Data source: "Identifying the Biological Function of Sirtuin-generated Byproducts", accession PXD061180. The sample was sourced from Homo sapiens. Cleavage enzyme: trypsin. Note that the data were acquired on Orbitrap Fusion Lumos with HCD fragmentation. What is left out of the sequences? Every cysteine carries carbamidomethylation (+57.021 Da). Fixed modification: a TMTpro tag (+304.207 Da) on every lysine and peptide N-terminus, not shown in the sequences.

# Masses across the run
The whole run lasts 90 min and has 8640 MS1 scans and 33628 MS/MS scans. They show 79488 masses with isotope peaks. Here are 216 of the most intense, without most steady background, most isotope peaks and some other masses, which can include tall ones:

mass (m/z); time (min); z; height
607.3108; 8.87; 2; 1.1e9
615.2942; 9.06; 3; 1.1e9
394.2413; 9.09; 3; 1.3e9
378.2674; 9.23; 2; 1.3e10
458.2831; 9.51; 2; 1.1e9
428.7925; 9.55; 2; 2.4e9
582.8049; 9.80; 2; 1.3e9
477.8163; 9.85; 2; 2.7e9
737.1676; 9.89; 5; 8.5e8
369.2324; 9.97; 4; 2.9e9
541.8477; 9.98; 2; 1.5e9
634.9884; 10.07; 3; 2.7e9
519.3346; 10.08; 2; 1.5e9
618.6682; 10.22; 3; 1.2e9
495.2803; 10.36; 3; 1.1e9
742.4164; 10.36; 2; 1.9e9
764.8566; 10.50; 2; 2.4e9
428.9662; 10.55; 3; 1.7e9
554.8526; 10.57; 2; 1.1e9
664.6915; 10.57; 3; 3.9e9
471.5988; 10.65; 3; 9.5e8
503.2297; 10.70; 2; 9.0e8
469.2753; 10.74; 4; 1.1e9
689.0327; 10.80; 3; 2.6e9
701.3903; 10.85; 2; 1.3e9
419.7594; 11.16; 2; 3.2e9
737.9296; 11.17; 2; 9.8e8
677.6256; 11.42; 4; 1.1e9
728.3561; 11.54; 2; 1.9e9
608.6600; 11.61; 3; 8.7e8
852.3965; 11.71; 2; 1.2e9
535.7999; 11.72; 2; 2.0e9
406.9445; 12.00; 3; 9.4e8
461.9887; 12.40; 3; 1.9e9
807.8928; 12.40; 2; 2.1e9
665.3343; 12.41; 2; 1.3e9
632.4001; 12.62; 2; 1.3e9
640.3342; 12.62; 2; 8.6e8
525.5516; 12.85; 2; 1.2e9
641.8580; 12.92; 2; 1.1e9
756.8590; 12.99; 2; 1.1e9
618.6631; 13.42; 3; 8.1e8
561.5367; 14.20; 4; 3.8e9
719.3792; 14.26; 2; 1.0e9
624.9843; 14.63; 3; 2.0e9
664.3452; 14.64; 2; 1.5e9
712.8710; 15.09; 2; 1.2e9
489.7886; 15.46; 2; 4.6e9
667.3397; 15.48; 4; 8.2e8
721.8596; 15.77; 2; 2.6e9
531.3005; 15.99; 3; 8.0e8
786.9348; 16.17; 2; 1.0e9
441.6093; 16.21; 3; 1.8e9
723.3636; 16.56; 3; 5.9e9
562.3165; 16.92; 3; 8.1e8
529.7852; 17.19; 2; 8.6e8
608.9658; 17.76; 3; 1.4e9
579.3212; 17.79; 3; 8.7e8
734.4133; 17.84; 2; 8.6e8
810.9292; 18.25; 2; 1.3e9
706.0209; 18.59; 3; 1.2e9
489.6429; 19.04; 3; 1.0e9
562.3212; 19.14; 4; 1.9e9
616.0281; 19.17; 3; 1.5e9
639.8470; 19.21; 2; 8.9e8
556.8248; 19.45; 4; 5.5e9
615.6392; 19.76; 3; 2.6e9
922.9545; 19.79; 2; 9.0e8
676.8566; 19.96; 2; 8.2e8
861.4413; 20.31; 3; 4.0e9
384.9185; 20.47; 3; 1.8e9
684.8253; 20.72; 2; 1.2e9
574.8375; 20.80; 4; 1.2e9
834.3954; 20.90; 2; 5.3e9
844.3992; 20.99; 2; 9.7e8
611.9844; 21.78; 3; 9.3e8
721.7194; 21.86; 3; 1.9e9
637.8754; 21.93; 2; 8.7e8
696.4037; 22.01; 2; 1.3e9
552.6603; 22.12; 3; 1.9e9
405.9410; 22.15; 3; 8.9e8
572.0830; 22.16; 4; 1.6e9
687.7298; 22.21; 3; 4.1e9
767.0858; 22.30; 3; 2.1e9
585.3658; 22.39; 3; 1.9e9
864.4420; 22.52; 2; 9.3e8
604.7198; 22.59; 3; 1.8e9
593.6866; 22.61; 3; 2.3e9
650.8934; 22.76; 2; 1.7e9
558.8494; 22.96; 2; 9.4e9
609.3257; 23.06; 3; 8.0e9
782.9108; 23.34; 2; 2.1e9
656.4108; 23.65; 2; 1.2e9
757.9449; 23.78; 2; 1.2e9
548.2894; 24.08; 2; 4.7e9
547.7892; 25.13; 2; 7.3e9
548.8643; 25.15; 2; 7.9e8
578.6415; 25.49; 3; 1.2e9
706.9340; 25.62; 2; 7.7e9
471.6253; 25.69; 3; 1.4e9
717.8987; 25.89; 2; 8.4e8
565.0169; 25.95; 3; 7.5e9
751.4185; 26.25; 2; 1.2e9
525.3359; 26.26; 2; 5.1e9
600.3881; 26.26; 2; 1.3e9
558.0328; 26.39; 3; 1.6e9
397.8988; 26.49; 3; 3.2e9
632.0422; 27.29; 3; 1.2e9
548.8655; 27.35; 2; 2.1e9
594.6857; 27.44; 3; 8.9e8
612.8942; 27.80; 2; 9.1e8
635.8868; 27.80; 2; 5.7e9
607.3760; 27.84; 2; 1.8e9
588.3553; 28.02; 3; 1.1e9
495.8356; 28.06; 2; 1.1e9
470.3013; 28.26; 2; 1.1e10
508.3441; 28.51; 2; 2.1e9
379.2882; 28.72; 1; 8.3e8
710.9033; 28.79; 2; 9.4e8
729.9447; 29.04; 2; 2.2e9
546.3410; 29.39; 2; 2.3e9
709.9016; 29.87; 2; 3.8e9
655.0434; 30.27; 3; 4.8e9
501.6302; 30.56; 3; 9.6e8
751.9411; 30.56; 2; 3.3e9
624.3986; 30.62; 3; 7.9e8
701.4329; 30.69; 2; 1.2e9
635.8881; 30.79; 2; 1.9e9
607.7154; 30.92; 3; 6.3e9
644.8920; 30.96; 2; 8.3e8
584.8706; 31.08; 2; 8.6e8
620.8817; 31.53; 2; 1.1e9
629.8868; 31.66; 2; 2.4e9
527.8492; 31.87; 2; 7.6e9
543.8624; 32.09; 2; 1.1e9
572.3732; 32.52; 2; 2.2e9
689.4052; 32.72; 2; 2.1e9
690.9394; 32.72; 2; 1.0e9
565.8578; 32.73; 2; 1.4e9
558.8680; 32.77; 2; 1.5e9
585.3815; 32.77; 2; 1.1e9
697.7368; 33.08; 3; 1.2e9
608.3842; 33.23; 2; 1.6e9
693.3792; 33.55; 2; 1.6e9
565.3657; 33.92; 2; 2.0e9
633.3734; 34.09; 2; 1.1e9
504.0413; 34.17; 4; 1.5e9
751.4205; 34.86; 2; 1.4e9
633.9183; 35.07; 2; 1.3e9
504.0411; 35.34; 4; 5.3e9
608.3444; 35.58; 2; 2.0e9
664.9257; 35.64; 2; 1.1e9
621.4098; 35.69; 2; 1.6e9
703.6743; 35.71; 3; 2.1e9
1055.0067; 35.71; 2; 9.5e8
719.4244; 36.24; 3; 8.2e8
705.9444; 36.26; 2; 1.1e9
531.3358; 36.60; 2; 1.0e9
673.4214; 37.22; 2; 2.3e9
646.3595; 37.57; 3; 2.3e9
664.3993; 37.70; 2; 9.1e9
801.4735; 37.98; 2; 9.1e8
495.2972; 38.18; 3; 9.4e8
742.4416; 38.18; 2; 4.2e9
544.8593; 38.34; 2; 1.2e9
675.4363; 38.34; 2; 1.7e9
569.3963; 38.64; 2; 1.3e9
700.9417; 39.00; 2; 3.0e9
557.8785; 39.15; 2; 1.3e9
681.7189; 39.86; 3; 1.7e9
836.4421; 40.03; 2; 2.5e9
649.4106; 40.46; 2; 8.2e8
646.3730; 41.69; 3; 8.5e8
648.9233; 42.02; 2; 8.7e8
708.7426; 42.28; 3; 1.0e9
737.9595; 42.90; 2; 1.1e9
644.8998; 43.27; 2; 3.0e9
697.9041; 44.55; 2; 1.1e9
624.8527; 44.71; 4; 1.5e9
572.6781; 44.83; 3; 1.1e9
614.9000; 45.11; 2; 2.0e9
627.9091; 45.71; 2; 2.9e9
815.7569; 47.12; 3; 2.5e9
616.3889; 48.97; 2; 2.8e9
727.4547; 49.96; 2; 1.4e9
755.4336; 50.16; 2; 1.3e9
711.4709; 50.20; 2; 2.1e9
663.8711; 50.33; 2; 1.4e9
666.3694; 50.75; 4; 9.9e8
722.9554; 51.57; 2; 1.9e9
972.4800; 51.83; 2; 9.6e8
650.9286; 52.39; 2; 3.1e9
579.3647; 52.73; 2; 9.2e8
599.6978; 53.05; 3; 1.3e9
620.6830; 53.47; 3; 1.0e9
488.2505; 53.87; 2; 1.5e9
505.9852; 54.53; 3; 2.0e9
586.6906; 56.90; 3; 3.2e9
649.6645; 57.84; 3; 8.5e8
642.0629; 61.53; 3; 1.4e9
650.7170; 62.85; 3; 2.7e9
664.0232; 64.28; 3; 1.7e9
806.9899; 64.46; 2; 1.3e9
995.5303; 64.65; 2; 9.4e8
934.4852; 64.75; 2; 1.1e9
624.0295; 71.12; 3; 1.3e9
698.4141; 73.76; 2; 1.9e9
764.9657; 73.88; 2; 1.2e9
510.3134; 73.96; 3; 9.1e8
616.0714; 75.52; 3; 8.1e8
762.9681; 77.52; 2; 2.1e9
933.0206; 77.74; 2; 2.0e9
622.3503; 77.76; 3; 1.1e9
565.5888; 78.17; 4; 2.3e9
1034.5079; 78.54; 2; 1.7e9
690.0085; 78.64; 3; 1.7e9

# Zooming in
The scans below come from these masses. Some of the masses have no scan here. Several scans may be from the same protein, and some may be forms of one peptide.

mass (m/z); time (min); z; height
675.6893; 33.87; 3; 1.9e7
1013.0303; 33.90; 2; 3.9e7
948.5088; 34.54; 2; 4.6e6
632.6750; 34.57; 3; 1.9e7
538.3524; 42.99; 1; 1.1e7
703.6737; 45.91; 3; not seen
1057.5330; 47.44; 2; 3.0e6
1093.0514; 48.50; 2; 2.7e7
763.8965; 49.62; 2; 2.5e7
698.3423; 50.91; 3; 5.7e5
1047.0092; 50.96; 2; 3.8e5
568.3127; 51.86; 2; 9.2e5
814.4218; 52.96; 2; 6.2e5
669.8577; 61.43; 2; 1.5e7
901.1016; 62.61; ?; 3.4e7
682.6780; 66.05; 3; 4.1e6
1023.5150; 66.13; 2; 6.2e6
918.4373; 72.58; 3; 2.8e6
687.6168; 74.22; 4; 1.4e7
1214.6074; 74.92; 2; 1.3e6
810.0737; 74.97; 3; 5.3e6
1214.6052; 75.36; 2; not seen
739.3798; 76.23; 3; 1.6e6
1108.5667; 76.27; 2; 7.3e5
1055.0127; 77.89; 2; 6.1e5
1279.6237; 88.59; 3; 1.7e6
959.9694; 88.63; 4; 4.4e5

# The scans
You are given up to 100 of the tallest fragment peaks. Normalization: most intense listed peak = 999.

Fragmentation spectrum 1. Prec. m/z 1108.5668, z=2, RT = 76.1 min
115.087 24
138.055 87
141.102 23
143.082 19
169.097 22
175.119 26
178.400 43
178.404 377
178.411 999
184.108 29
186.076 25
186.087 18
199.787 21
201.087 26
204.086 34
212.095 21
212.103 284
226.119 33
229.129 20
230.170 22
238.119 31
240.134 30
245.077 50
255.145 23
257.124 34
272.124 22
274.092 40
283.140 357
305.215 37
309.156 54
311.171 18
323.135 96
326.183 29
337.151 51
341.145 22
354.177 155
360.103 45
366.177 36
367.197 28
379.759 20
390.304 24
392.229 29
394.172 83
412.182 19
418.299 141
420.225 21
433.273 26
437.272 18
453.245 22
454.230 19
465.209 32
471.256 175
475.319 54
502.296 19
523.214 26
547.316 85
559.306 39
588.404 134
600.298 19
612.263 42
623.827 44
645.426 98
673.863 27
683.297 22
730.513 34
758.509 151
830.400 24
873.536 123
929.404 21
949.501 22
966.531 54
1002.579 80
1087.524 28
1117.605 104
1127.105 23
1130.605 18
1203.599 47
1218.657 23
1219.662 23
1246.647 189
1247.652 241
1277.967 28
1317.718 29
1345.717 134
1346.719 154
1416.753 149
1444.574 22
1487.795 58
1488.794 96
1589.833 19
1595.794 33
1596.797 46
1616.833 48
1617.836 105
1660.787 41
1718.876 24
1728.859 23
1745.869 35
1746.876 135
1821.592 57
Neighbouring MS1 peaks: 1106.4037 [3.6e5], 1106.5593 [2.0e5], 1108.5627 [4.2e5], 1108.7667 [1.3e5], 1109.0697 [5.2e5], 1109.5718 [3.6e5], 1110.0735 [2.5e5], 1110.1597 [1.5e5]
Marked peaks:
257.12 → NAA internal
272.12 → AAE internal
283.14 → PNA internal
305.22 → whole tag
323.14 → EPN-H2O internal
341.15 → EPN internal
354.18 → PNAA internal
360.10 → DED internal
390.30 → a1
412.18 → EPNA internal
418.30 → b1
454.23 → y5-NH3
471.26 → y5
475.32 → b2
588.40 → b3
600.30 → y6
645.43 → b4
730.51 → a5
758.51 → b5
873.54 → b6
1002.58 → b7
1117.61 → b8
1218.66 → a9
1219.66 → a9 13C
1246.65 → b9
1247.65 → b9 13C
1317.72 → a10
1345.72 → b10
1346.72 → b10 13C
1416.75 → b11
1487.80 → b12
1488.79 → b12 13C
1616.83 → b13
1745.87 → b14
Proposed peptides:
#1 LGLGIDEDEVAAEEPNAAV: 0.99
From: Heat shock protein HSP 90-beta (HSP90AB1, P08238)

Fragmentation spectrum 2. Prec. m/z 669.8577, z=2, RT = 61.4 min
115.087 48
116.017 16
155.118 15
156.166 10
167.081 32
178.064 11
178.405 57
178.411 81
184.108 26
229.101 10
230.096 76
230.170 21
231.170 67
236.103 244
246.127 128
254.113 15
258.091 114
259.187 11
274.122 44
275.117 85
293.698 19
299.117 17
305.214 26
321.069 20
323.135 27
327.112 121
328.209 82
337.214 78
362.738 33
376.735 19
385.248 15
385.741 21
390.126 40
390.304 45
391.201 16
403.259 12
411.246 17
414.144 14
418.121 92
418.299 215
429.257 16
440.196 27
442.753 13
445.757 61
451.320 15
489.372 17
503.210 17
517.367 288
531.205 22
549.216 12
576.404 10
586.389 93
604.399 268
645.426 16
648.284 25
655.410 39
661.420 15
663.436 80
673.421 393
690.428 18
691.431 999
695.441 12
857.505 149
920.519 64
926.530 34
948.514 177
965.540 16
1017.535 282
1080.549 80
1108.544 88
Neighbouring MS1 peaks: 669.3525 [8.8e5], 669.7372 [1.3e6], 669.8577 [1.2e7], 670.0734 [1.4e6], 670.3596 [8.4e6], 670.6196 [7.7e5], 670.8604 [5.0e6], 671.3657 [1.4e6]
Marked peaks:
230.10 → PC-CO internal
231.17 → y2
246.13 → CI-CO internal
258.09 → PC internal
274.12 → CI internal
305.21 → whole tag
321.07 → CC internal
390.30 → a1
391.20 → y3
418.12 → PCC internal
418.30 → b1
489.37 → a2
517.37 → b2
531.21 → PCCI internal
576.40 → a3
586.39 → b3-H2O
604.40 → b3
648.28 → y5
663.44 → a4
673.42 → b4-H2O
691.43 → b4
920.52 → a6
948.51 → b6
1080.55 → a7
1108.54 → b7
Proposed peptides:
#1 LVSSPCCIV: 0.99
From: Heat shock protein HSP 90-beta (HSP90AB1, P08238) (or a close relative)

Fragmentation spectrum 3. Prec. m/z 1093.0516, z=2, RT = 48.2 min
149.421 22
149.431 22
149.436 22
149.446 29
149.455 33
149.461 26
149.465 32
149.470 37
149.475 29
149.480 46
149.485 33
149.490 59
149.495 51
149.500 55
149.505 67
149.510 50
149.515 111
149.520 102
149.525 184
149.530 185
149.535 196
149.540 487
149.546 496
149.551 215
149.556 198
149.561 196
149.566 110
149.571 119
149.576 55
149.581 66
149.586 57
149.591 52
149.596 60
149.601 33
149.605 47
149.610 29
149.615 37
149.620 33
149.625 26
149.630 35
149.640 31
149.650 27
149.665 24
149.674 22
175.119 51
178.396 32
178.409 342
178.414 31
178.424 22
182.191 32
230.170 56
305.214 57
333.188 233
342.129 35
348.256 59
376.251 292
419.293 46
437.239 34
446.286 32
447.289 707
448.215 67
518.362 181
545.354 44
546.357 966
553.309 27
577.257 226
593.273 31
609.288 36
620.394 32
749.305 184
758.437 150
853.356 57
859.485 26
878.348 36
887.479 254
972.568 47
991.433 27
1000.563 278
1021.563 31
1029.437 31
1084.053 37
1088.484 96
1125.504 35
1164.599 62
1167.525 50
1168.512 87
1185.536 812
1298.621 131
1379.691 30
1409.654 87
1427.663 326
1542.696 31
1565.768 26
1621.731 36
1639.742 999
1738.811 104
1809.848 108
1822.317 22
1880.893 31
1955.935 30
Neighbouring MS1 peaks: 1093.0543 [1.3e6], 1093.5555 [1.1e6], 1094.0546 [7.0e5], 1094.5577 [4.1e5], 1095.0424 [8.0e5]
Marked peaks:
175.12 → y1
305.21 → whole tag
333.19 → y3
342.13 → PDE internal
348.26 → a1
376.25 → b1
419.29 → a2
437.24 → EIPP internal
447.29 → b2
448.22 → y4
518.36 → a3
546.36 → b3
577.26 → y5
593.27 → y11²⁺
609.29 → PPLEGD internal
749.31 → y7
758.44 → b5
859.49 → a6
878.35 → y8
887.48 → b6
972.57 → a7
991.43 → y9
1000.56 → b7
1084.05 → p-H2O²⁺
1088.48 → y10
1167.53 → y11-H2O
1168.51 → y11-NH3
1185.54 → y11
1298.62 → y12
1409.65 → y13-H2O
1427.66 → y13
1542.70 → y14
1621.73 → y15-H2O
1639.74 → y15
1738.81 → y16
1809.85 → y17
Proposed peptides:
#1 AAVPDEIPPLEGDEDASR: 0.99
From: Heat shock protein HSP 90-beta (HSP90AB1, P08238)

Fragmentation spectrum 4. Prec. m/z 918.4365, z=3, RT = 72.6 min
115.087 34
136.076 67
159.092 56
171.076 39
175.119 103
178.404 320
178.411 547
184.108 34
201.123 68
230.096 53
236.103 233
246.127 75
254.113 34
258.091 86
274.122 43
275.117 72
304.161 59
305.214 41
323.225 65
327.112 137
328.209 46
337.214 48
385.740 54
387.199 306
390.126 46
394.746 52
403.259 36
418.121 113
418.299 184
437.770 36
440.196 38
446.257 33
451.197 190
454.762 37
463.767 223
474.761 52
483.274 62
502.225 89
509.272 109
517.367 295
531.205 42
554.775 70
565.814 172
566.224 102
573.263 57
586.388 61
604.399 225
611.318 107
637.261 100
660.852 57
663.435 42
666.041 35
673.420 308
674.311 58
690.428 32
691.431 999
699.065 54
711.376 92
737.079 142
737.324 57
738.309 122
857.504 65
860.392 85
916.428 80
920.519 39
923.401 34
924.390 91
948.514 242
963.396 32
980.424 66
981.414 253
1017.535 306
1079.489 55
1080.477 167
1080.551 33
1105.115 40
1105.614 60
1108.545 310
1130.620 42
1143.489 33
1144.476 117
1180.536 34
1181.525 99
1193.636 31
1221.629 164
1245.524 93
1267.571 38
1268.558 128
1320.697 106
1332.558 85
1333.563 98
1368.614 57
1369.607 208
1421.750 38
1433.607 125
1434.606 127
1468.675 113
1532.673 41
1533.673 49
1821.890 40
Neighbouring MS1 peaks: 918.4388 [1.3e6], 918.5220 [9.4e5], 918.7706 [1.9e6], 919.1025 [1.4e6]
Against scan 2, the neutral mass is about 1414.59 Da heavier. Shared peaks include scan 2's b1, b2, b3, b4, b6 and b7.
Marked peaks:
136.08 → imm(Y)
159.09 → imm(W)
175.12 → y1
201.12 → VT internal
230.10 → PC-CO internal
246.13 → CI-CO internal
258.09 → PC internal
274.12 → CI internal
304.16 → y2
305.21 → whole tag
387.20 → y3-CH4SO
418.12 → PCC internal
418.30 → b1
451.20 → y3
502.23 → y4-CH4SO
517.37 → b2
531.21 → PCCI internal
566.22 → y4
573.26 → y5-CH4SO
586.39 → b3-H2O
604.40 → b3
637.26 → y5
663.44 → a4
673.42 → b4-H2O
674.31 → y6-CH4SO
691.43 → b4
738.31 → y6
860.39 → y7-CH4SO
920.52 → a6
924.39 → y7
948.51 → b6
963.40 → y8-H2O
981.41 → y8
1080.48 → y9-CH4SO
1080.55 → a7
1108.55 → b7
1144.48 → y9
1181.53 → y10-CH4SO
1193.64 → a8
1221.63 → b8
1245.52 → y10
1268.56 → y11-CH4SO
1320.70 → b9
1332.56 → y11
1333.56 → y11 13C
1369.61 → y12-CH4SO
1421.75 → b10
1433.61 → y12
1434.61 → y12 13C
1468.68 → y13-CH4SO
1532.67 → y13
1533.67 → y13 13C
Proposed peptides:
#1 LVSSPCCIVTSTYGWTAN(deam)M(ox)ER: 0.99
From: Heat shock protein HSP 90-beta (HSP90AB1, P08238)

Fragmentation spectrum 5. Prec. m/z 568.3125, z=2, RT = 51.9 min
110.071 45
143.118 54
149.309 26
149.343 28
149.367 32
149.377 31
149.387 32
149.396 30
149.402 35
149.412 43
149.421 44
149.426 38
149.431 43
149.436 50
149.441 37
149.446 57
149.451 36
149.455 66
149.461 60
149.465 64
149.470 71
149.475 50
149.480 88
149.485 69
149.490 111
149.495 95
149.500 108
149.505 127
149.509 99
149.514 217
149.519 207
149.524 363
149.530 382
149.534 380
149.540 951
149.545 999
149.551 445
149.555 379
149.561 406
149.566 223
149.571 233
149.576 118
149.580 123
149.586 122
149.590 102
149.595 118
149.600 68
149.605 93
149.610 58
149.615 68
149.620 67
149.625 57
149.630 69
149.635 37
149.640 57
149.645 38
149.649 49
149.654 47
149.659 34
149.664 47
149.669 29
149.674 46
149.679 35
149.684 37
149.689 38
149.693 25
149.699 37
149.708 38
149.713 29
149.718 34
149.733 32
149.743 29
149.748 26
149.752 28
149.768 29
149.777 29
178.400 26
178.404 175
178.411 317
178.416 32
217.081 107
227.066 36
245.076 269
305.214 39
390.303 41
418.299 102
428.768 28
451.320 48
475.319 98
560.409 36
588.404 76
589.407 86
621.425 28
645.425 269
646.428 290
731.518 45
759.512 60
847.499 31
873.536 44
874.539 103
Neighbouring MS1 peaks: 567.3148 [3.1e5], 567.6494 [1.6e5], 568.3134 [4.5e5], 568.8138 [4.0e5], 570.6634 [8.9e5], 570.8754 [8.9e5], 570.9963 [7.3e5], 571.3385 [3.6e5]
Marked peaks:
245.08 → y2-H2O
305.21 → whole tag
390.30 → a1
418.30 → b1
475.32 → b2
560.41 → a3
588.40 → b3
645.43 → b4
873.54 → b6
Proposed peptides:
#1 LGLGIDED: 0.25
From: Heat shock protein HSP 90-beta (HSP90AB1, P08238) (or a close relative), if the peptide is right

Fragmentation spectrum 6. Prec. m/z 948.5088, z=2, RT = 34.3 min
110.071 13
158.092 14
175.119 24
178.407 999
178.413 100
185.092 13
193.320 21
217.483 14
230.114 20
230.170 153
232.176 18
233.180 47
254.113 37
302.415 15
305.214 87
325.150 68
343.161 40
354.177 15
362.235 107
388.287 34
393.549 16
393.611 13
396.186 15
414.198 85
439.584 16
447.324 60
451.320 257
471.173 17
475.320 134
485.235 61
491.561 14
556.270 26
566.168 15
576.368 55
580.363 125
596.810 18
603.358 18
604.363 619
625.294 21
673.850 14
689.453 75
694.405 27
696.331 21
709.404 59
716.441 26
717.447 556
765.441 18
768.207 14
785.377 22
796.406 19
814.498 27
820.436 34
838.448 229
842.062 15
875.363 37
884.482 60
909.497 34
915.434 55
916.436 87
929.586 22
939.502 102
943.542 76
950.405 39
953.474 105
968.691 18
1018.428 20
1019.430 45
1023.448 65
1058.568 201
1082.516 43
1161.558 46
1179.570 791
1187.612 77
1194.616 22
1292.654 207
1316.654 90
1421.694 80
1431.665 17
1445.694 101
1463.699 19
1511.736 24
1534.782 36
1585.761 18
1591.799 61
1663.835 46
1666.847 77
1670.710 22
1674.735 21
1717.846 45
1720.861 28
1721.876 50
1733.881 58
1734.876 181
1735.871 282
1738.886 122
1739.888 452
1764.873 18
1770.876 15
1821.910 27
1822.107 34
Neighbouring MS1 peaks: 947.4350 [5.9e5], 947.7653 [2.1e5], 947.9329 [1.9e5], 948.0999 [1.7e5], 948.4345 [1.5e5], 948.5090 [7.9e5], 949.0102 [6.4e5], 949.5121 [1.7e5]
Marked peaks:
305.21 → whole tag
362.24 → b1
447.32 → a2
451.32 → y1
471.17 → PEDE internal
475.32 → b2
576.37 → a3
580.36 → y2
604.36 → b3
689.45 → a4
709.40 → y3
717.45 → b4
814.50 → b5
820.44 → y4-H2O
838.45 → y4
939.50 → p-H2O²⁺
943.54 → b6
953.47 → y5
1058.57 → b7
1082.52 → y6
1161.56 → y7-H2O
1179.57 → y7
1187.61 → b8
1292.65 → y8
1316.65 → b9
1421.69 → y9
1445.69 → b10
1534.78 → y10
Proposed peptides:
#1 GLELPEDEEEK: 0.99
From: Heat shock protein HSP 90-beta (HSP90AB1, P08238) (or a close relative)

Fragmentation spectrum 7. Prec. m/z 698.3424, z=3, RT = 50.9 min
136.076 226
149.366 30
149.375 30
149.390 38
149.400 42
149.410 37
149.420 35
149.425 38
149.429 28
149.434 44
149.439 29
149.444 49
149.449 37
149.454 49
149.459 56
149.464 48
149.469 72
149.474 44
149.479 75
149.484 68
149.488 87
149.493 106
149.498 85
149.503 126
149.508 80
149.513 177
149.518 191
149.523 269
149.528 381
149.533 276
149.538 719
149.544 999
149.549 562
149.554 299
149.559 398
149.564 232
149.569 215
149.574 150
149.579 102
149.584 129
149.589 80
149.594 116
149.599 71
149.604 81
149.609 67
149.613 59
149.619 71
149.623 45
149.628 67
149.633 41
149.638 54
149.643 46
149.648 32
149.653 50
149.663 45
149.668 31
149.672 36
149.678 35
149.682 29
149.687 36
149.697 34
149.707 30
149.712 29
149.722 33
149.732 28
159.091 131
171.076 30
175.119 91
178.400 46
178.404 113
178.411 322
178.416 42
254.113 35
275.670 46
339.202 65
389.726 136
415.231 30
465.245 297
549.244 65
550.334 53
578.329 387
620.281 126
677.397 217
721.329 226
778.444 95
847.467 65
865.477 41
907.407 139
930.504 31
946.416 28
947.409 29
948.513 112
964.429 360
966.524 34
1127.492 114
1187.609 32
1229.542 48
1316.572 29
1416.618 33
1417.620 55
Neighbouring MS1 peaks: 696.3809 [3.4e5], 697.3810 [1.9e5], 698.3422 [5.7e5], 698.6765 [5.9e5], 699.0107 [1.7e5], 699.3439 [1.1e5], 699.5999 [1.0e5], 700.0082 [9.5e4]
Marked peaks:
136.08 → imm(Y)
159.09 → imm(W)
175.12 → y1
465.25 → b1
549.24 → y4
550.33 → a2
578.33 → b2
620.28 → y5
677.40 → b3
721.33 → y6
778.44 → b4
847.47 → b5-H2O
865.48 → b5
907.41 → y7
946.42 → y8-H2O
947.41 → y8-NH3
948.51 → b6-H2O
964.43 → y8
966.52 → b6
1127.49 → y9
1416.62 → y12
1417.62 → y12 13C
Proposed peptides:
#1 CIVTSTYGWTANMER: 0.99
From: Heat shock protein HSP 90-beta (HSP90AB1, P08238) (or a close relative)

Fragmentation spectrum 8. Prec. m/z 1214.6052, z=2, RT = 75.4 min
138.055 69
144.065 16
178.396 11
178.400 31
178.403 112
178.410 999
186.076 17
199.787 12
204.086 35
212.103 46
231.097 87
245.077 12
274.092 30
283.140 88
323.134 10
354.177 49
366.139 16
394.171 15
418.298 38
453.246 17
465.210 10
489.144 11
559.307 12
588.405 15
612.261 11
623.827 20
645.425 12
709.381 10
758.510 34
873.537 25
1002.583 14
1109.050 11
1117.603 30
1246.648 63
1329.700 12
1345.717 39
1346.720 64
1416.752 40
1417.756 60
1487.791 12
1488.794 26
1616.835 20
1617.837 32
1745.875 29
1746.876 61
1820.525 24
Against scan 1, the neutral mass is about 212.08 Da heavier. The peaks in common include scan 1's b7, b8, b9, b10, b11, b12, b13 and b14.
Marked peaks:
231.10 → y2
418.30 → b1
588.41 → b3
645.43 → b4
758.51 → b5
873.54 → b6
1002.58 → b7
1117.60 → b8
1246.65 → b9
1345.72 → b10
1416.75 → b11
1417.76 → b11 13C
1487.79 → b12
1616.84 → b13
1617.84 → b13 13C
1745.88 → b14
1746.88 → b14 13C
Proposed peptides:
#1 LGLGIDEDEVAAEEPNAAVPD: 0.99
From: Heat shock protein HSP 90-beta (HSP90AB1, P08238)

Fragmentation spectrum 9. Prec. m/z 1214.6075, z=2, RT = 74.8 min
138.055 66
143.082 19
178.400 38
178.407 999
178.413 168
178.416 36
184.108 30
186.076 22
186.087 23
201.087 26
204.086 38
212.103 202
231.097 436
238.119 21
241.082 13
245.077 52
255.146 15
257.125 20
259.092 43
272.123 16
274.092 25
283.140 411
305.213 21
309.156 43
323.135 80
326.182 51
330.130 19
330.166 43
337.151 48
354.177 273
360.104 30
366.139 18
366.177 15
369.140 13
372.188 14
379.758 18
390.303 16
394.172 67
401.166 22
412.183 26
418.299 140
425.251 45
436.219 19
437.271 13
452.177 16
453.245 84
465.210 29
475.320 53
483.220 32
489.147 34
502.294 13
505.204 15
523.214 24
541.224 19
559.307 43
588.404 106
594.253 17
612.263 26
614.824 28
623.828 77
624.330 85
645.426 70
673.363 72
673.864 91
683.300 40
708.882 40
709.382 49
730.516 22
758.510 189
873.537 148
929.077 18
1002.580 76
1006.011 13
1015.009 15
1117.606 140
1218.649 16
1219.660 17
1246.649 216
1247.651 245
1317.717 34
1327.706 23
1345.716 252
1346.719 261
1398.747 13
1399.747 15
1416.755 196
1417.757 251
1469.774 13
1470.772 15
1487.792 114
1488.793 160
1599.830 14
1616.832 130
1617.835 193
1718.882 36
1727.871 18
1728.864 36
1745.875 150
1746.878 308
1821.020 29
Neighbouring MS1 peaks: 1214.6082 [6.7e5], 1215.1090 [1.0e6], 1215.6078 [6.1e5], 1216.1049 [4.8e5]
Same precursor as scan 8. The peaks in common include that scan's b8, b9, b10, b11, b12, b13, b14 and y2.
Marked peaks:
231.10 → y2
257.13 → NAA internal
272.12 → AAE internal
283.14 → PNA internal
305.21 → whole tag
330.13 → AEE internal
330.17 → y3
354.18 → PNAA internal
360.10 → DED internal
390.30 → a1
401.17 → AAEE internal
412.18 → EPNA internal
418.30 → b1
453.25 → PNAAV internal
475.32 → b2
489.15 → DEDE internal
588.40 → b3
645.43 → b4
730.52 → a5
758.51 → b5
873.54 → b6
1002.58 → b7
1117.61 → b8
1218.65 → a9
1219.66 → a9 13C
1246.65 → b9
1247.65 → b9 13C
1317.72 → a10
1327.71 → b10-H2O
1345.72 → b10
1346.72 → b10 13C
1398.75 → b11-H2O
1399.75 → b11-H2O 13C
1416.76 → b11
1417.76 → b11 13C
1469.77 → b12-H2O
1470.77 → b12-H2O 13C
1487.79 → b12
1488.79 → b12 13C
1616.83 → b13
1617.84 → b13 13C
1727.87 → b14-H2O
1728.86 → b14-H2O 13C
1745.88 → b14
1746.88 → b14 13C
Proposed peptides:
#1 LGLGIDEDEVAAEEPNAAVPD: 0.99
From: Heat shock protein HSP 90-beta (HSP90AB1, P08238)

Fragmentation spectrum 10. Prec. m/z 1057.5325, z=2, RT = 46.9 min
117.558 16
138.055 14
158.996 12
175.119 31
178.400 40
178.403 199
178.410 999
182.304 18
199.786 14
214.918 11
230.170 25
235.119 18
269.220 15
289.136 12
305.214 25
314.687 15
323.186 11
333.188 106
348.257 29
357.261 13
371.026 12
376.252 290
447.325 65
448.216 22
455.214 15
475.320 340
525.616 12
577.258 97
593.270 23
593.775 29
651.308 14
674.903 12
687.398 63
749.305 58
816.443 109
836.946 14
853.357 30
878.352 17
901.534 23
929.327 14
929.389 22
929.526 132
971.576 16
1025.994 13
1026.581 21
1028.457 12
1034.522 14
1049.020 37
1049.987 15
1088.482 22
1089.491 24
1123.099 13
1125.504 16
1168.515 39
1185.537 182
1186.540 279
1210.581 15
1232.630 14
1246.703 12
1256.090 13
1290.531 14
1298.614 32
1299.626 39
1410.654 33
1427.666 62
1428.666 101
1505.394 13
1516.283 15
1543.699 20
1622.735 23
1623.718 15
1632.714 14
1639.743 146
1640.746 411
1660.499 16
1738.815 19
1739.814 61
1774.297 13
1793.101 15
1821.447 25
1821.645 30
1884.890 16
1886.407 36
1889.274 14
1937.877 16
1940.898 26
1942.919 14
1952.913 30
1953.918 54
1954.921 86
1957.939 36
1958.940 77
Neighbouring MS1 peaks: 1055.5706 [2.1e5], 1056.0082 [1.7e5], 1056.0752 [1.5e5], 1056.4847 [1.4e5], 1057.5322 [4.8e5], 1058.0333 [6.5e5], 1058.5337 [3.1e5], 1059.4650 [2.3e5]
Against scan 3, the neutral mass is about 71.04 Da lighter. The peaks in common include scan 3's y8, y10, y11, y11²⁺, y12, y13, y15 and y16. Moved by the same mass: scan 3's b3 to 475.32 (b2 here), b5 to 687.40 (b4 here), b6 to 816.44 (b5 here), b7 to 929.53 (b6 here).
Marked peaks:
175.12 → y1
305.21 → whole tag
333.19 → y3
348.26 → a1
376.25 → b1
447.33 → a2
448.22 → y4
455.21 → PDEI internal
475.32 → b2
577.26 → y5
593.27 → y11²⁺
593.78 → y11²⁺ 13C
687.40 → b4
749.31 → y7
816.44 → b5
878.35 → y8
901.53 → a6
929.53 → b6
1026.58 → b7
1049.02 → p-NH3²⁺
1088.48 → y10
1089.49 → y10 13C
1168.52 → y11-NH3
1185.54 → y11
1298.61 → y12
1299.63 → y12 13C
1427.67 → y13
1428.67 → y13 13C
1639.74 → y15
1738.82 → y16
Proposed peptides:
#1 AVPDEIPPLEGDEDASR: 0.99
From: Heat shock protein HSP 90-beta (HSP90AB1, P08238) (or a close relative)

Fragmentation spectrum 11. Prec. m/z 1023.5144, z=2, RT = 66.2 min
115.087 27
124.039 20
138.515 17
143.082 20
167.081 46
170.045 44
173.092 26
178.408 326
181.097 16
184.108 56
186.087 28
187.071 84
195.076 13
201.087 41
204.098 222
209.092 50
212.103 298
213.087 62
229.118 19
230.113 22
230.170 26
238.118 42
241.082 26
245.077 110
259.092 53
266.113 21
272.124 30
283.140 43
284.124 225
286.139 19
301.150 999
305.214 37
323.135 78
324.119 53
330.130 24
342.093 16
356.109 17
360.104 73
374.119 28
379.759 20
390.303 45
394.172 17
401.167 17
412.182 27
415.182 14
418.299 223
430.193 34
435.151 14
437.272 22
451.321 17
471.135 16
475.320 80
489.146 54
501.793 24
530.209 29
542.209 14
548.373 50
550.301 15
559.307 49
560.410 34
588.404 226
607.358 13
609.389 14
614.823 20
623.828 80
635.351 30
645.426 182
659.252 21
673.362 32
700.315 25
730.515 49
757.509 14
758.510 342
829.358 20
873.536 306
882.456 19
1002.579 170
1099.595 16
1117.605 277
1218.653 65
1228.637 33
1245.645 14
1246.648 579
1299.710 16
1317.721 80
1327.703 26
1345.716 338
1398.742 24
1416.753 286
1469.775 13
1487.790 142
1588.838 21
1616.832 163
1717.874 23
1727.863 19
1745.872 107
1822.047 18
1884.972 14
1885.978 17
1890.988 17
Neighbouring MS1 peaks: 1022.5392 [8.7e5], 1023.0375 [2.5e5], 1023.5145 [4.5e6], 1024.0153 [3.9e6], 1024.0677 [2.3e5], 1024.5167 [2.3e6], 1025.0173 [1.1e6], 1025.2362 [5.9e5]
Relative to scan 1, this peptide measures about 170.10 Da lighter. The peaks in common include that scan's b7, b8, b9, b10, b11, b12, b13 and b14. Shifted by that mass: that scan's y5 to 301.15 (y3 here), y6 to 430.19 (y4 here).
Marked peaks:
115.09 → AA-CO internal
143.08 → AA internal
173.09 → AE-CO internal
184.11 → PN-CO internal
186.09 → y2-H2O
187.07 → y2-NH3
201.09 → AE internal
204.10 → y2
212.10 → PN internal
229.12 → ID internal
241.08 → EE-H2O internal
245.08 → DE internal
259.09 → EE internal
272.12 → AAE internal
283.14 → y3-H2O
284.12 → y3-NH3
286.14 → GID internal
301.15 → y3
305.21 → whole tag
330.13 → AEE internal
342.09 → DED-H2O internal
356.11 → EDE-H2O internal
360.10 → DED internal
374.12 → EDE internal
390.30 → a1
401.17 → AAEE internal
412.18 → y4-H2O
415.18 → GIDE internal
418.30 → b1
430.19 → y4
475.32 → b2
489.15 → DEDE internal
542.21 → y5-NH3
560.41 → a3
588.40 → b3
645.43 → b4
730.52 → a5
758.51 → b5
873.54 → b6
1002.58 → b7
1099.60 → b8-H2O
1117.61 → b8
1218.65 → a9
1228.64 → b9-H2O
1246.65 → b9
1317.72 → a10
1327.70 → b10-H2O
1345.72 → b10
1398.74 → b11-H2O
1416.75 → b11
1469.78 → b12-H2O
1487.79 → b12
1588.84 → a13
1616.83 → b13
1717.87 → a14
1727.86 → b14-H2O
1745.87 → b14
Proposed peptides:
#1 LGLGIDEDEVAAEEPNA: 0.99
From: Heat shock protein HSP 90-beta (HSP90AB1, P08238)

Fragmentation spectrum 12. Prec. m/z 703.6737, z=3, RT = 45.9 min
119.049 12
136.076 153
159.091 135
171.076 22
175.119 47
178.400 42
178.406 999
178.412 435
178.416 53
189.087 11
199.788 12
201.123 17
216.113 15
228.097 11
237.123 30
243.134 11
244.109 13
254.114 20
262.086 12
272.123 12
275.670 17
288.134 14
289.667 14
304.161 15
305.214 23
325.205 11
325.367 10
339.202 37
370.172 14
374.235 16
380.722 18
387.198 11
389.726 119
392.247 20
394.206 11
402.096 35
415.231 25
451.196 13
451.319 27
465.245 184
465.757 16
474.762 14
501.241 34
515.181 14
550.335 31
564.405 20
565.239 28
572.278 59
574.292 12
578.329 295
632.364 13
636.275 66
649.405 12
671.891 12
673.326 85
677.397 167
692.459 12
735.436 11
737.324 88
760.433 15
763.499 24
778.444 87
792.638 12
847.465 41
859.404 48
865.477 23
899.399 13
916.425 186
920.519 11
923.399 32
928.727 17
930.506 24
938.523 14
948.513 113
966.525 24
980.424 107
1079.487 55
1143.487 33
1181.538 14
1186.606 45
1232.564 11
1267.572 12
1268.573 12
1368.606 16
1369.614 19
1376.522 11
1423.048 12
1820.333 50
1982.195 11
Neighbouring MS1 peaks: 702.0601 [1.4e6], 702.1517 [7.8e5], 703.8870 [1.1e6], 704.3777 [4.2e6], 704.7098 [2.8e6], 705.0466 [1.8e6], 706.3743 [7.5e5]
Compared with scan 7, this peptide measures about 15.99 Da heavier. The peaks in common include that scan's b1, b2, b3, b4, b5, b6 and y1. Shifted by that mass: that scan's y4 to 565.24, y5 to 636.28, y6 to 737.32, y7 to 923.40, y8 to 980.42.
Marked peaks:
136.08 → imm(Y)
159.09 → imm(W)
175.12 → y1
304.16 → y2
305.21 → whole tag
387.20 → y3-CH4SO
451.20 → y3
465.25 → b1
501.24 → y4-CH4SO
550.34 → a2
565.24 → y4
572.28 → y5-CH4SO
578.33 → b2
636.28 → y5
649.41 → a3
673.33 → y6-CH4SO
677.40 → b3
737.32 → y6
760.43 → b4-H2O
778.44 → b4
847.47 → b5-H2O
859.40 → y7-CH4SO
865.48 → b5
916.43 → y8-CH4SO
923.40 → y7
938.52 → a6
948.51 → b6-H2O
966.53 → b6
980.42 → y8
1079.49 → y9-CH4SO
1143.49 → y9
1186.61 → b8
1267.57 → y11-CH4SO
1268.57 → y11-CH4SO 13C
Proposed peptides:
#1 CIVTSTYGWTANM(ox)ER: 0.99
From: Heat shock protein HSP 90-beta (HSP90AB1, P08238) (or a close relative)

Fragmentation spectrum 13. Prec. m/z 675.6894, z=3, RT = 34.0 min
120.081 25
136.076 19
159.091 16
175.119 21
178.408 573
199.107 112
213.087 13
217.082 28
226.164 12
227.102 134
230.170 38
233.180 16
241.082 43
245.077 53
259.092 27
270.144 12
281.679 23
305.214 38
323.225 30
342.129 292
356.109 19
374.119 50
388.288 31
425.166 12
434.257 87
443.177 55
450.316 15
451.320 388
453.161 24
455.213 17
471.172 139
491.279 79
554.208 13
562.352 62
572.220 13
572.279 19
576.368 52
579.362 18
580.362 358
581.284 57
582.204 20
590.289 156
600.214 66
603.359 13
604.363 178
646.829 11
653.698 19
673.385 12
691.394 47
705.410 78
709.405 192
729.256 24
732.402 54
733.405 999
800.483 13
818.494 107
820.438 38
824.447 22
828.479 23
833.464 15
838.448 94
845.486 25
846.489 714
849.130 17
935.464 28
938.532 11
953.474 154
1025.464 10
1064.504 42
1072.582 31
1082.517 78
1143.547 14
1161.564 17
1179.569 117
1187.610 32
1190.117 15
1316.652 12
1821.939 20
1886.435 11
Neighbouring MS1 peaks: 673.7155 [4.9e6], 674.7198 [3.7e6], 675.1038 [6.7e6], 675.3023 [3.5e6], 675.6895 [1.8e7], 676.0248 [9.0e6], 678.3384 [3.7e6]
Relative to scan 6, the neutral mass is about 129.04 Da heavier. Shared peaks include scan 6's y1, y2, y3, y4, y5, y6 and y7. Moved by the same mass: scan 6's b1 to 491.28 (b2 here), b2 to 604.36 (b3 here), b3 to 733.41 (b4 here), b4 to 846.49 (b5 here), b6 to 1072.58 (b7 here).
Marked peaks:
199.11 → PE-CO internal
217.08 → ED-CO internal
226.16 → y1²⁺
227.10 → PE internal
241.08 → EE-H2O internal
245.08 → ED internal
259.09 → EE internal
281.68 → y2-H2O²⁺
305.21 → whole tag
342.13 → PED internal
356.11 → EDE-H2O internal
374.12 → EDE internal
434.26 → b1
451.32 → y1
455.21 → LPED internal
471.17 → PEDE internal
491.28 → b2
562.35 → y2-H2O
576.37 → a3
580.36 → y2
581.28 → y7-H2O²⁺
590.29 → y7²⁺
600.21 → PEDEE internal
604.36 → b3
646.83 → y8²⁺
691.39 → y3-H2O
705.41 → a4
709.41 → y3
729.26 → PEDEEE internal
733.41 → b4
818.49 → a5
820.44 → y4-H2O
828.48 → b5-H2O
838.45 → y4
846.49 → b5
935.46 → y5-H2O
953.47 → y5
1064.50 → y6-H2O
1072.58 → b7
1082.52 → y6
1161.56 → y7-H2O
1179.57 → y7
1187.61 → b8
1316.65 → b9
Proposed peptides:
#1 EGLELPEDEEEK: 0.99
From: Heat shock protein HSP 90-beta (HSP90AB1, P08238) (or a close relative)

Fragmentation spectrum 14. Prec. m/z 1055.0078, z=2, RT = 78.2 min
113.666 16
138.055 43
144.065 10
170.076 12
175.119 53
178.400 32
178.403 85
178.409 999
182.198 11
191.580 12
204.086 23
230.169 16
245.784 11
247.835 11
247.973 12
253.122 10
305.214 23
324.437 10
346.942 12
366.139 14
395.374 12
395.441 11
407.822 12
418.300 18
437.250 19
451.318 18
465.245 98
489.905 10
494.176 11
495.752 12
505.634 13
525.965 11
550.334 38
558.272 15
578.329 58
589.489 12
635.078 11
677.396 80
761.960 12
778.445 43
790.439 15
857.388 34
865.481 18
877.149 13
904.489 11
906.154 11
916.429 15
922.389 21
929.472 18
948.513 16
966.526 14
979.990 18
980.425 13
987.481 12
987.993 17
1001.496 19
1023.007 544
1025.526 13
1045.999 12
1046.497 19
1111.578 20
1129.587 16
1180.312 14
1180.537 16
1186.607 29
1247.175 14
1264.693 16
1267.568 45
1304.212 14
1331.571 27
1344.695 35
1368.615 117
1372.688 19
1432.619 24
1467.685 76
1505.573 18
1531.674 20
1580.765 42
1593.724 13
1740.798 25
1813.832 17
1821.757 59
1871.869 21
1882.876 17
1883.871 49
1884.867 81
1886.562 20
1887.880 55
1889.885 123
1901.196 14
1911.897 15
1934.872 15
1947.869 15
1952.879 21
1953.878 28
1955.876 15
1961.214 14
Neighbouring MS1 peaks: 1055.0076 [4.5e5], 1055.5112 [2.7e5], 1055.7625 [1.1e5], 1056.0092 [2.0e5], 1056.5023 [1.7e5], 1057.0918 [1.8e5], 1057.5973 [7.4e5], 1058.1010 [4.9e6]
Same neutral mass as scan 12, in a different charge state, but 32 min later. Recurring here: scan 12's b2, b3, b4, b5, b6, b8, y1 and y8.
Marked peaks:
175.12 → y1
305.21 → whole tag
437.25 → a1
465.25 → b1
550.33 → a2
578.33 → b2
677.40 → b3
778.45 → b4
865.48 → b5
916.43 → y8-CH4SO
948.51 → b6-H2O
966.53 → b6
980.43 → y8
1023.01 → p-CH4SO²⁺
1046.00 → p-H2O²⁺
1046.50 → p-NH3²⁺
1111.58 → b7-H2O
1129.59 → b7
1180.54 → y10-CH4SO
1186.61 → b8
1267.57 → y11-CH4SO
1331.57 → y11
1344.70 → a9
1368.62 → y12-CH4SO
1372.69 → b9
1432.62 → y12
1467.69 → y13-CH4SO
1531.67 → y13
1580.77 → y14-CH4SO
Proposed peptides:
#1 CIVTSTYGWTANM(ox)ER: 0.99
From: Heat shock protein HSP 90-beta (HSP90AB1, P08238) (or a close relative)

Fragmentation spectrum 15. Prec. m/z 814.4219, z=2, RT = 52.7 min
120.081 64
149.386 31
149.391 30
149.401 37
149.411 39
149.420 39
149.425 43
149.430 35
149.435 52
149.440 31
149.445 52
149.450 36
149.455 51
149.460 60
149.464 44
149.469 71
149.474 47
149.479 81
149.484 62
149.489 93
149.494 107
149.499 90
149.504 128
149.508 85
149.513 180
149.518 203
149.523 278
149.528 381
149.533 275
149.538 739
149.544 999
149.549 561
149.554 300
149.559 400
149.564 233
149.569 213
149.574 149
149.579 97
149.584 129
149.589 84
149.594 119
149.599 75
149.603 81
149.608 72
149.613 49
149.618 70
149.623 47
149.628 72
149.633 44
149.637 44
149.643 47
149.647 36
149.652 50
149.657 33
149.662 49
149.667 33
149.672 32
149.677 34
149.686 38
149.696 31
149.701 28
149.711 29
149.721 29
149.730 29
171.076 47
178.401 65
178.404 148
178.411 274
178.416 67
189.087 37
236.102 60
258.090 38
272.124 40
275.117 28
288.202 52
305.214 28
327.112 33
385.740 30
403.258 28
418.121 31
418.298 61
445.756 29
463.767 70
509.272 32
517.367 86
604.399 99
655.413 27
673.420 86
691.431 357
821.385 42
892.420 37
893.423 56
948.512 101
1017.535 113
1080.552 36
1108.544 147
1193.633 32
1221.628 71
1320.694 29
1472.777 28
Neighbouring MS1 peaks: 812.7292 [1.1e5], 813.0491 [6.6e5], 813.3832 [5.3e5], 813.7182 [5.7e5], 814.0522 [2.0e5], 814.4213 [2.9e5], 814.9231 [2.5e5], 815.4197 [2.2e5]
Relative to scan 2, this peptide measures about 289.13 Da heavier. The peaks in common include scan 2's b1, b2, b3, b4, b6 and b7.
Marked peaks:
189.09 → y2-H2O
305.21 → whole tag
418.30 → b1
517.37 → b2
604.40 → b3
673.42 → b4-H2O
691.43 → b4
948.51 → b6
1080.55 → a7
1108.54 → b7
1193.63 → a8
1221.63 → b8
1320.69 → b9
Proposed peptides:
#1 LVSSPCCIVTST: 0.85
From: Heat shock protein HSP 90-beta (HSP90AB1, P08238) (or a close relative)

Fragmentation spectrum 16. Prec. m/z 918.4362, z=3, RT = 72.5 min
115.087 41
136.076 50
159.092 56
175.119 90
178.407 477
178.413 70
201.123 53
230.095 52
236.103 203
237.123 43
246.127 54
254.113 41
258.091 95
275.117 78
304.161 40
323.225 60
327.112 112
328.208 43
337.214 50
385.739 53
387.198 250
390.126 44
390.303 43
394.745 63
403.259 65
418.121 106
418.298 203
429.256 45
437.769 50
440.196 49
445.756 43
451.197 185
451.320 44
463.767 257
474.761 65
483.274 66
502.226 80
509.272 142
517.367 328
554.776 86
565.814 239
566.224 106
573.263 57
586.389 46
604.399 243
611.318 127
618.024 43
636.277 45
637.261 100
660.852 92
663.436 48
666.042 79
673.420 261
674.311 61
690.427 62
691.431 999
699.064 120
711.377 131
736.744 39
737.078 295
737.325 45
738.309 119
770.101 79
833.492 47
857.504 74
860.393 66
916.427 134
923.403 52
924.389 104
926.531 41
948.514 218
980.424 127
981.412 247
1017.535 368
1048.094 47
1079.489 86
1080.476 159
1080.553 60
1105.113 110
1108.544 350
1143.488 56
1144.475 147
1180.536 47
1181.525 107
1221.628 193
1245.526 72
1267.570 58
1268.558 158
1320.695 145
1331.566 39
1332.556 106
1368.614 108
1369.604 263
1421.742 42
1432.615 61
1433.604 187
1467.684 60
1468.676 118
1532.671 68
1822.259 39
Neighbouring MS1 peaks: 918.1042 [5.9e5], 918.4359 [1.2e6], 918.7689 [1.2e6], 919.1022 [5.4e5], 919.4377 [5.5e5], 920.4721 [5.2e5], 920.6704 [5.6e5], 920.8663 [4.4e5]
Same precursor as scan 4 and at about the same time. The peaks in common include that scan's y6, y7, y8, y9, y10, y11, y12 and y13.
Marked peaks:
136.08 → imm(Y)
159.09 → imm(W)
175.12 → y1
201.12 → VT internal
230.10 → PC-CO internal
258.09 → PC internal
304.16 → y2
387.20 → y3-CH4SO
390.30 → a1
418.12 → PCC internal
418.30 → b1
451.20 → y3
502.23 → y4-CH4SO
517.37 → b2
566.22 → y4
573.26 → y5-CH4SO
586.39 → b3-H2O
604.40 → b3
637.26 → y5
663.44 → a4
673.42 → b4-H2O
674.31 → y6-CH4SO
691.43 → b4
738.31 → y6
860.39 → y7-CH4SO
924.39 → y7
948.51 → b6
981.41 → y8
1080.48 → y9-CH4SO
1080.55 → a7
1108.54 → b7
1144.48 → y9
1181.53 → y10-CH4SO
1221.63 → b8
1245.53 → y10
1268.56 → y11-CH4SO
1320.70 → b9
1332.56 → y11
1369.60 → y12-CH4SO
1421.74 → b10
1433.60 → y12
1468.68 → y13-CH4SO
1532.67 → y13
Proposed peptides:
#1 LVSSPCCIVTSTYGWTAN(deam)M(ox)ER: 0.98
From: Heat shock protein HSP 90-beta (HSP90AB1, P08238)

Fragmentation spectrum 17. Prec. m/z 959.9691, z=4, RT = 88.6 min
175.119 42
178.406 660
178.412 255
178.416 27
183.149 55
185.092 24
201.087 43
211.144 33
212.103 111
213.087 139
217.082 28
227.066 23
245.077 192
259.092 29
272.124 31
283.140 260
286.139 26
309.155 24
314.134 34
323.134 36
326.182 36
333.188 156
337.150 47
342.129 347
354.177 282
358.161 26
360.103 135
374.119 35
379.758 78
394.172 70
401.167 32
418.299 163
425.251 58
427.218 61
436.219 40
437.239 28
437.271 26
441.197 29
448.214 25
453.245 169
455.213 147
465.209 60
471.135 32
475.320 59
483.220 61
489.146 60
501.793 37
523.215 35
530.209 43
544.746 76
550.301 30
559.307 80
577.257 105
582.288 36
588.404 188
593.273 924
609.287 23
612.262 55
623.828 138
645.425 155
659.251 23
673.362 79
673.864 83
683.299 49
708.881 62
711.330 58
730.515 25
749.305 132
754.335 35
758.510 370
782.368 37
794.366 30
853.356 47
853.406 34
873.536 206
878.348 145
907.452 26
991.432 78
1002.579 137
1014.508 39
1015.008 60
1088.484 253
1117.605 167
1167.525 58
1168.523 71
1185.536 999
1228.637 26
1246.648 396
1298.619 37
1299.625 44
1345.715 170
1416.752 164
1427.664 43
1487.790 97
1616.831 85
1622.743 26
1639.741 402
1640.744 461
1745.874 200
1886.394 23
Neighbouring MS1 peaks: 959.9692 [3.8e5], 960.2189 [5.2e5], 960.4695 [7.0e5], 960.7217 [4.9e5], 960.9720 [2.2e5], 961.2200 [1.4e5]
Relative to scan 9, this peptide measures about 1408.65 Da heavier. The peaks in common include scan 9's b7, b8, b9, b10, b11, b12, b13 and b14. Moved by the same mass: that scan's y2 to 1639.74 (y15 here).
Marked peaks:
175.12 → y1
183.15 → IP-CO internal
185.09 → PD-CO internal
201.09 → AE internal
211.14 → IP internal
212.10 → PN internal
213.09 → PD internal
217.08 → DE-CO internal
227.07 → DE-H2O internal
245.08 → DE internal
259.09 → EE internal
272.12 → AAE internal
283.14 → PNA internal
286.14 → GID internal
333.19 → y3
342.13 → PDE internal
354.18 → PNAA internal
358.16 → IDE internal
360.10 → DED internal
374.12 → EDE internal
401.17 → AAEE internal
418.30 → b1
437.24 → EIPP internal
441.20 → VPDE internal
448.21 → y4
453.25 → PNAAV internal
455.21 → PDEI internal
475.32 → b2
489.15 → DEDE internal
544.75 → y10²⁺
550.30 → PNAAVP internal
577.26 → y5
588.40 → b3
593.27 → y11²⁺
609.29 → PPLEGD internal
645.43 → b4
730.52 → a5
749.31 → y7
758.51 → b5
873.54 → b6
878.35 → y8
991.43 → y9
1002.58 → b7
1088.48 → y10
1117.61 → b8
1167.53 → y11-H2O
1168.52 → y11-H2O 13C
1185.54 → y11
1228.64 → b9-H2O
1246.65 → b9
1298.62 → y12
1299.63 → y12 13C
1345.72 → b10
1416.75 → b11
1427.66 → y13
1487.79 → b12
1616.83 → b13
1639.74 → y15
1640.74 → y15 13C
1745.87 → b14
Proposed peptides:
#1 LGLGIDEDEVAAEEPNAAVPDEIPPLEGDEDASR: 0.99
From: Heat shock protein HSP 90-beta (HSP90AB1, P08238)

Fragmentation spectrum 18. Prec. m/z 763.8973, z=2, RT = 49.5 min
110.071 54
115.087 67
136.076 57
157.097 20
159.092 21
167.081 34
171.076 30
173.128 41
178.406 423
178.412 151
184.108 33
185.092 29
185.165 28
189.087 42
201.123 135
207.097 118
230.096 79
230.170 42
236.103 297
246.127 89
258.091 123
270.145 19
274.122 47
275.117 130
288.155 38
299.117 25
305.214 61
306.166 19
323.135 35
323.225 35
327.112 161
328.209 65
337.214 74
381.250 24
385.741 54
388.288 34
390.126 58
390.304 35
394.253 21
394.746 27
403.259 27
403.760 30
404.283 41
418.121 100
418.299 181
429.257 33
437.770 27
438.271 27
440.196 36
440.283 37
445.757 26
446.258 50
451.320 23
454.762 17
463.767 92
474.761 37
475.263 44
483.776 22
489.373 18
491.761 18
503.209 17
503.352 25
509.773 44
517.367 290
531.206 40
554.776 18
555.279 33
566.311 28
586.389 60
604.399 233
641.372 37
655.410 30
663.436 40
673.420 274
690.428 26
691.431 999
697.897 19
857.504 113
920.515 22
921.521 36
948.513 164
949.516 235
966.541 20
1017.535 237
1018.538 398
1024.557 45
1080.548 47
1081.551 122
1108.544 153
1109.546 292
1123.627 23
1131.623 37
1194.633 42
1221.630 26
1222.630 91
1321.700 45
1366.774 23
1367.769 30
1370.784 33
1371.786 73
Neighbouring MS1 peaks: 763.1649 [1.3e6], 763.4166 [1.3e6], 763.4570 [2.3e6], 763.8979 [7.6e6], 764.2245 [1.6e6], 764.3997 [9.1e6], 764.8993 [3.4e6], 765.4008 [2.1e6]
Relative to scan 15, the neutral mass is about 101.05 Da lighter. Shared peaks include scan 15's b1, b2, b3, b4, b6, b7 and b8.
Marked peaks:
189.09 → y2-H2O
207.10 → y2
288.16 → y3-H2O
305.21 → whole tag
306.17 → y3
390.30 → a1
418.12 → PCC internal
418.30 → b1
489.37 → a2
517.37 → b2
531.21 → PCCI internal
586.39 → b3-H2O
604.40 → b3
663.44 → a4
673.42 → b4-H2O
691.43 → b4
920.52 → a6
948.51 → b6
1080.55 → a7
1108.54 → b7
1221.63 → b8
Proposed peptides:
#1 LVSSPCCIVTS: 0.99
From: Heat shock protein HSP 90-beta (HSP90AB1, P08238) (or a close relative)

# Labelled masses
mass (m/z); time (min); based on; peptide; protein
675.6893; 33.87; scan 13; EGLELPEDEEEK; HSP90AB1 (or a close relative)
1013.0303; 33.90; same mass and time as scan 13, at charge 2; EGLELPEDEEEK; HSP90AB1 (or a close relative)
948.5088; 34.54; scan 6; GLELPEDEEEK; HSP90AB1 (or a close relative)
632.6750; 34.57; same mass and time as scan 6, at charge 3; GLELPEDEEEK; HSP90AB1 (or a close relative)
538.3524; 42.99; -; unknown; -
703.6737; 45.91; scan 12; CIVTSTYGWTANM(ox)ER; HSP90AB1 (or a close relative)
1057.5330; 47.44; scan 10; AVPDEIPPLEGDEDASR; HSP90AB1 (or a close relative)
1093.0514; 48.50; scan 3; AAVPDEIPPLEGDEDASR; HSP90AB1
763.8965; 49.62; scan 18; LVSSPCCIVTS; HSP90AB1 (or a close relative)
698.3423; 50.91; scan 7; CIVTSTYGWTANMER; HSP90AB1 (or a close relative)
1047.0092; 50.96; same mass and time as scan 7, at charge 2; CIVTSTYGWTANMER; HSP90AB1 (or a close relative)
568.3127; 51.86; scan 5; LGLGIDED (only a guess); HSP90AB1 (or a close relative), if the peptide is right
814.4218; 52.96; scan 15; LVSSPCCIVTST; HSP90AB1 (or a close relative)
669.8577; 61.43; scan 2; LVSSPCCIV; HSP90AB1 (or a close relative)
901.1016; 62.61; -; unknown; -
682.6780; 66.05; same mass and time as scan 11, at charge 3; LGLGIDEDEVAAEEPNA; HSP90AB1
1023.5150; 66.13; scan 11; LGLGIDEDEVAAEEPNA; HSP90AB1
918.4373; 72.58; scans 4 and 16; LVSSPCCIVTSTYGWTAN(deam)M(ox)ER; HSP90AB1
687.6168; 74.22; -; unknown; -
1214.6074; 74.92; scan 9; LGLGIDEDEVAAEEPNAAVPD; HSP90AB1
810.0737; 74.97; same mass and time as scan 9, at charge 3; LGLGIDEDEVAAEEPNAAVPD; HSP90AB1
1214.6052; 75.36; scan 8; LGLGIDEDEVAAEEPNAAVPD; HSP90AB1
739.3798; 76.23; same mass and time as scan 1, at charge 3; LGLGIDEDEVAAEEPNAAV; HSP90AB1
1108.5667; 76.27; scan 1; LGLGIDEDEVAAEEPNAAV; HSP90AB1
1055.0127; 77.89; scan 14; CIVTSTYGWTANM(ox)ER; HSP90AB1 (or a close relative)
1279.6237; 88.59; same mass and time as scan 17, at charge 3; LGLGIDEDEVAAEEPNAAVPDEIPPLEGDEDASR; HSP90AB1
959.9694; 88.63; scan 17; LGLGIDEDEVAAEEPNAAVPDEIPPLEGDEDASR; HSP90AB1

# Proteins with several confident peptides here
- Scans 1, 2, 3, 4, 6, 7, 8, 9, 10, 11, 12, 13, 14, 15, 16, 17 and 18: 13 peptides of Heat shock protein HSP 90-beta (HSP90AB1, P08238). These scans cover residues 539-550, 584-604 and 686-719 of its 724 residues. 7 of the peptides could also come from a close relative. Scan 5 may belong here too.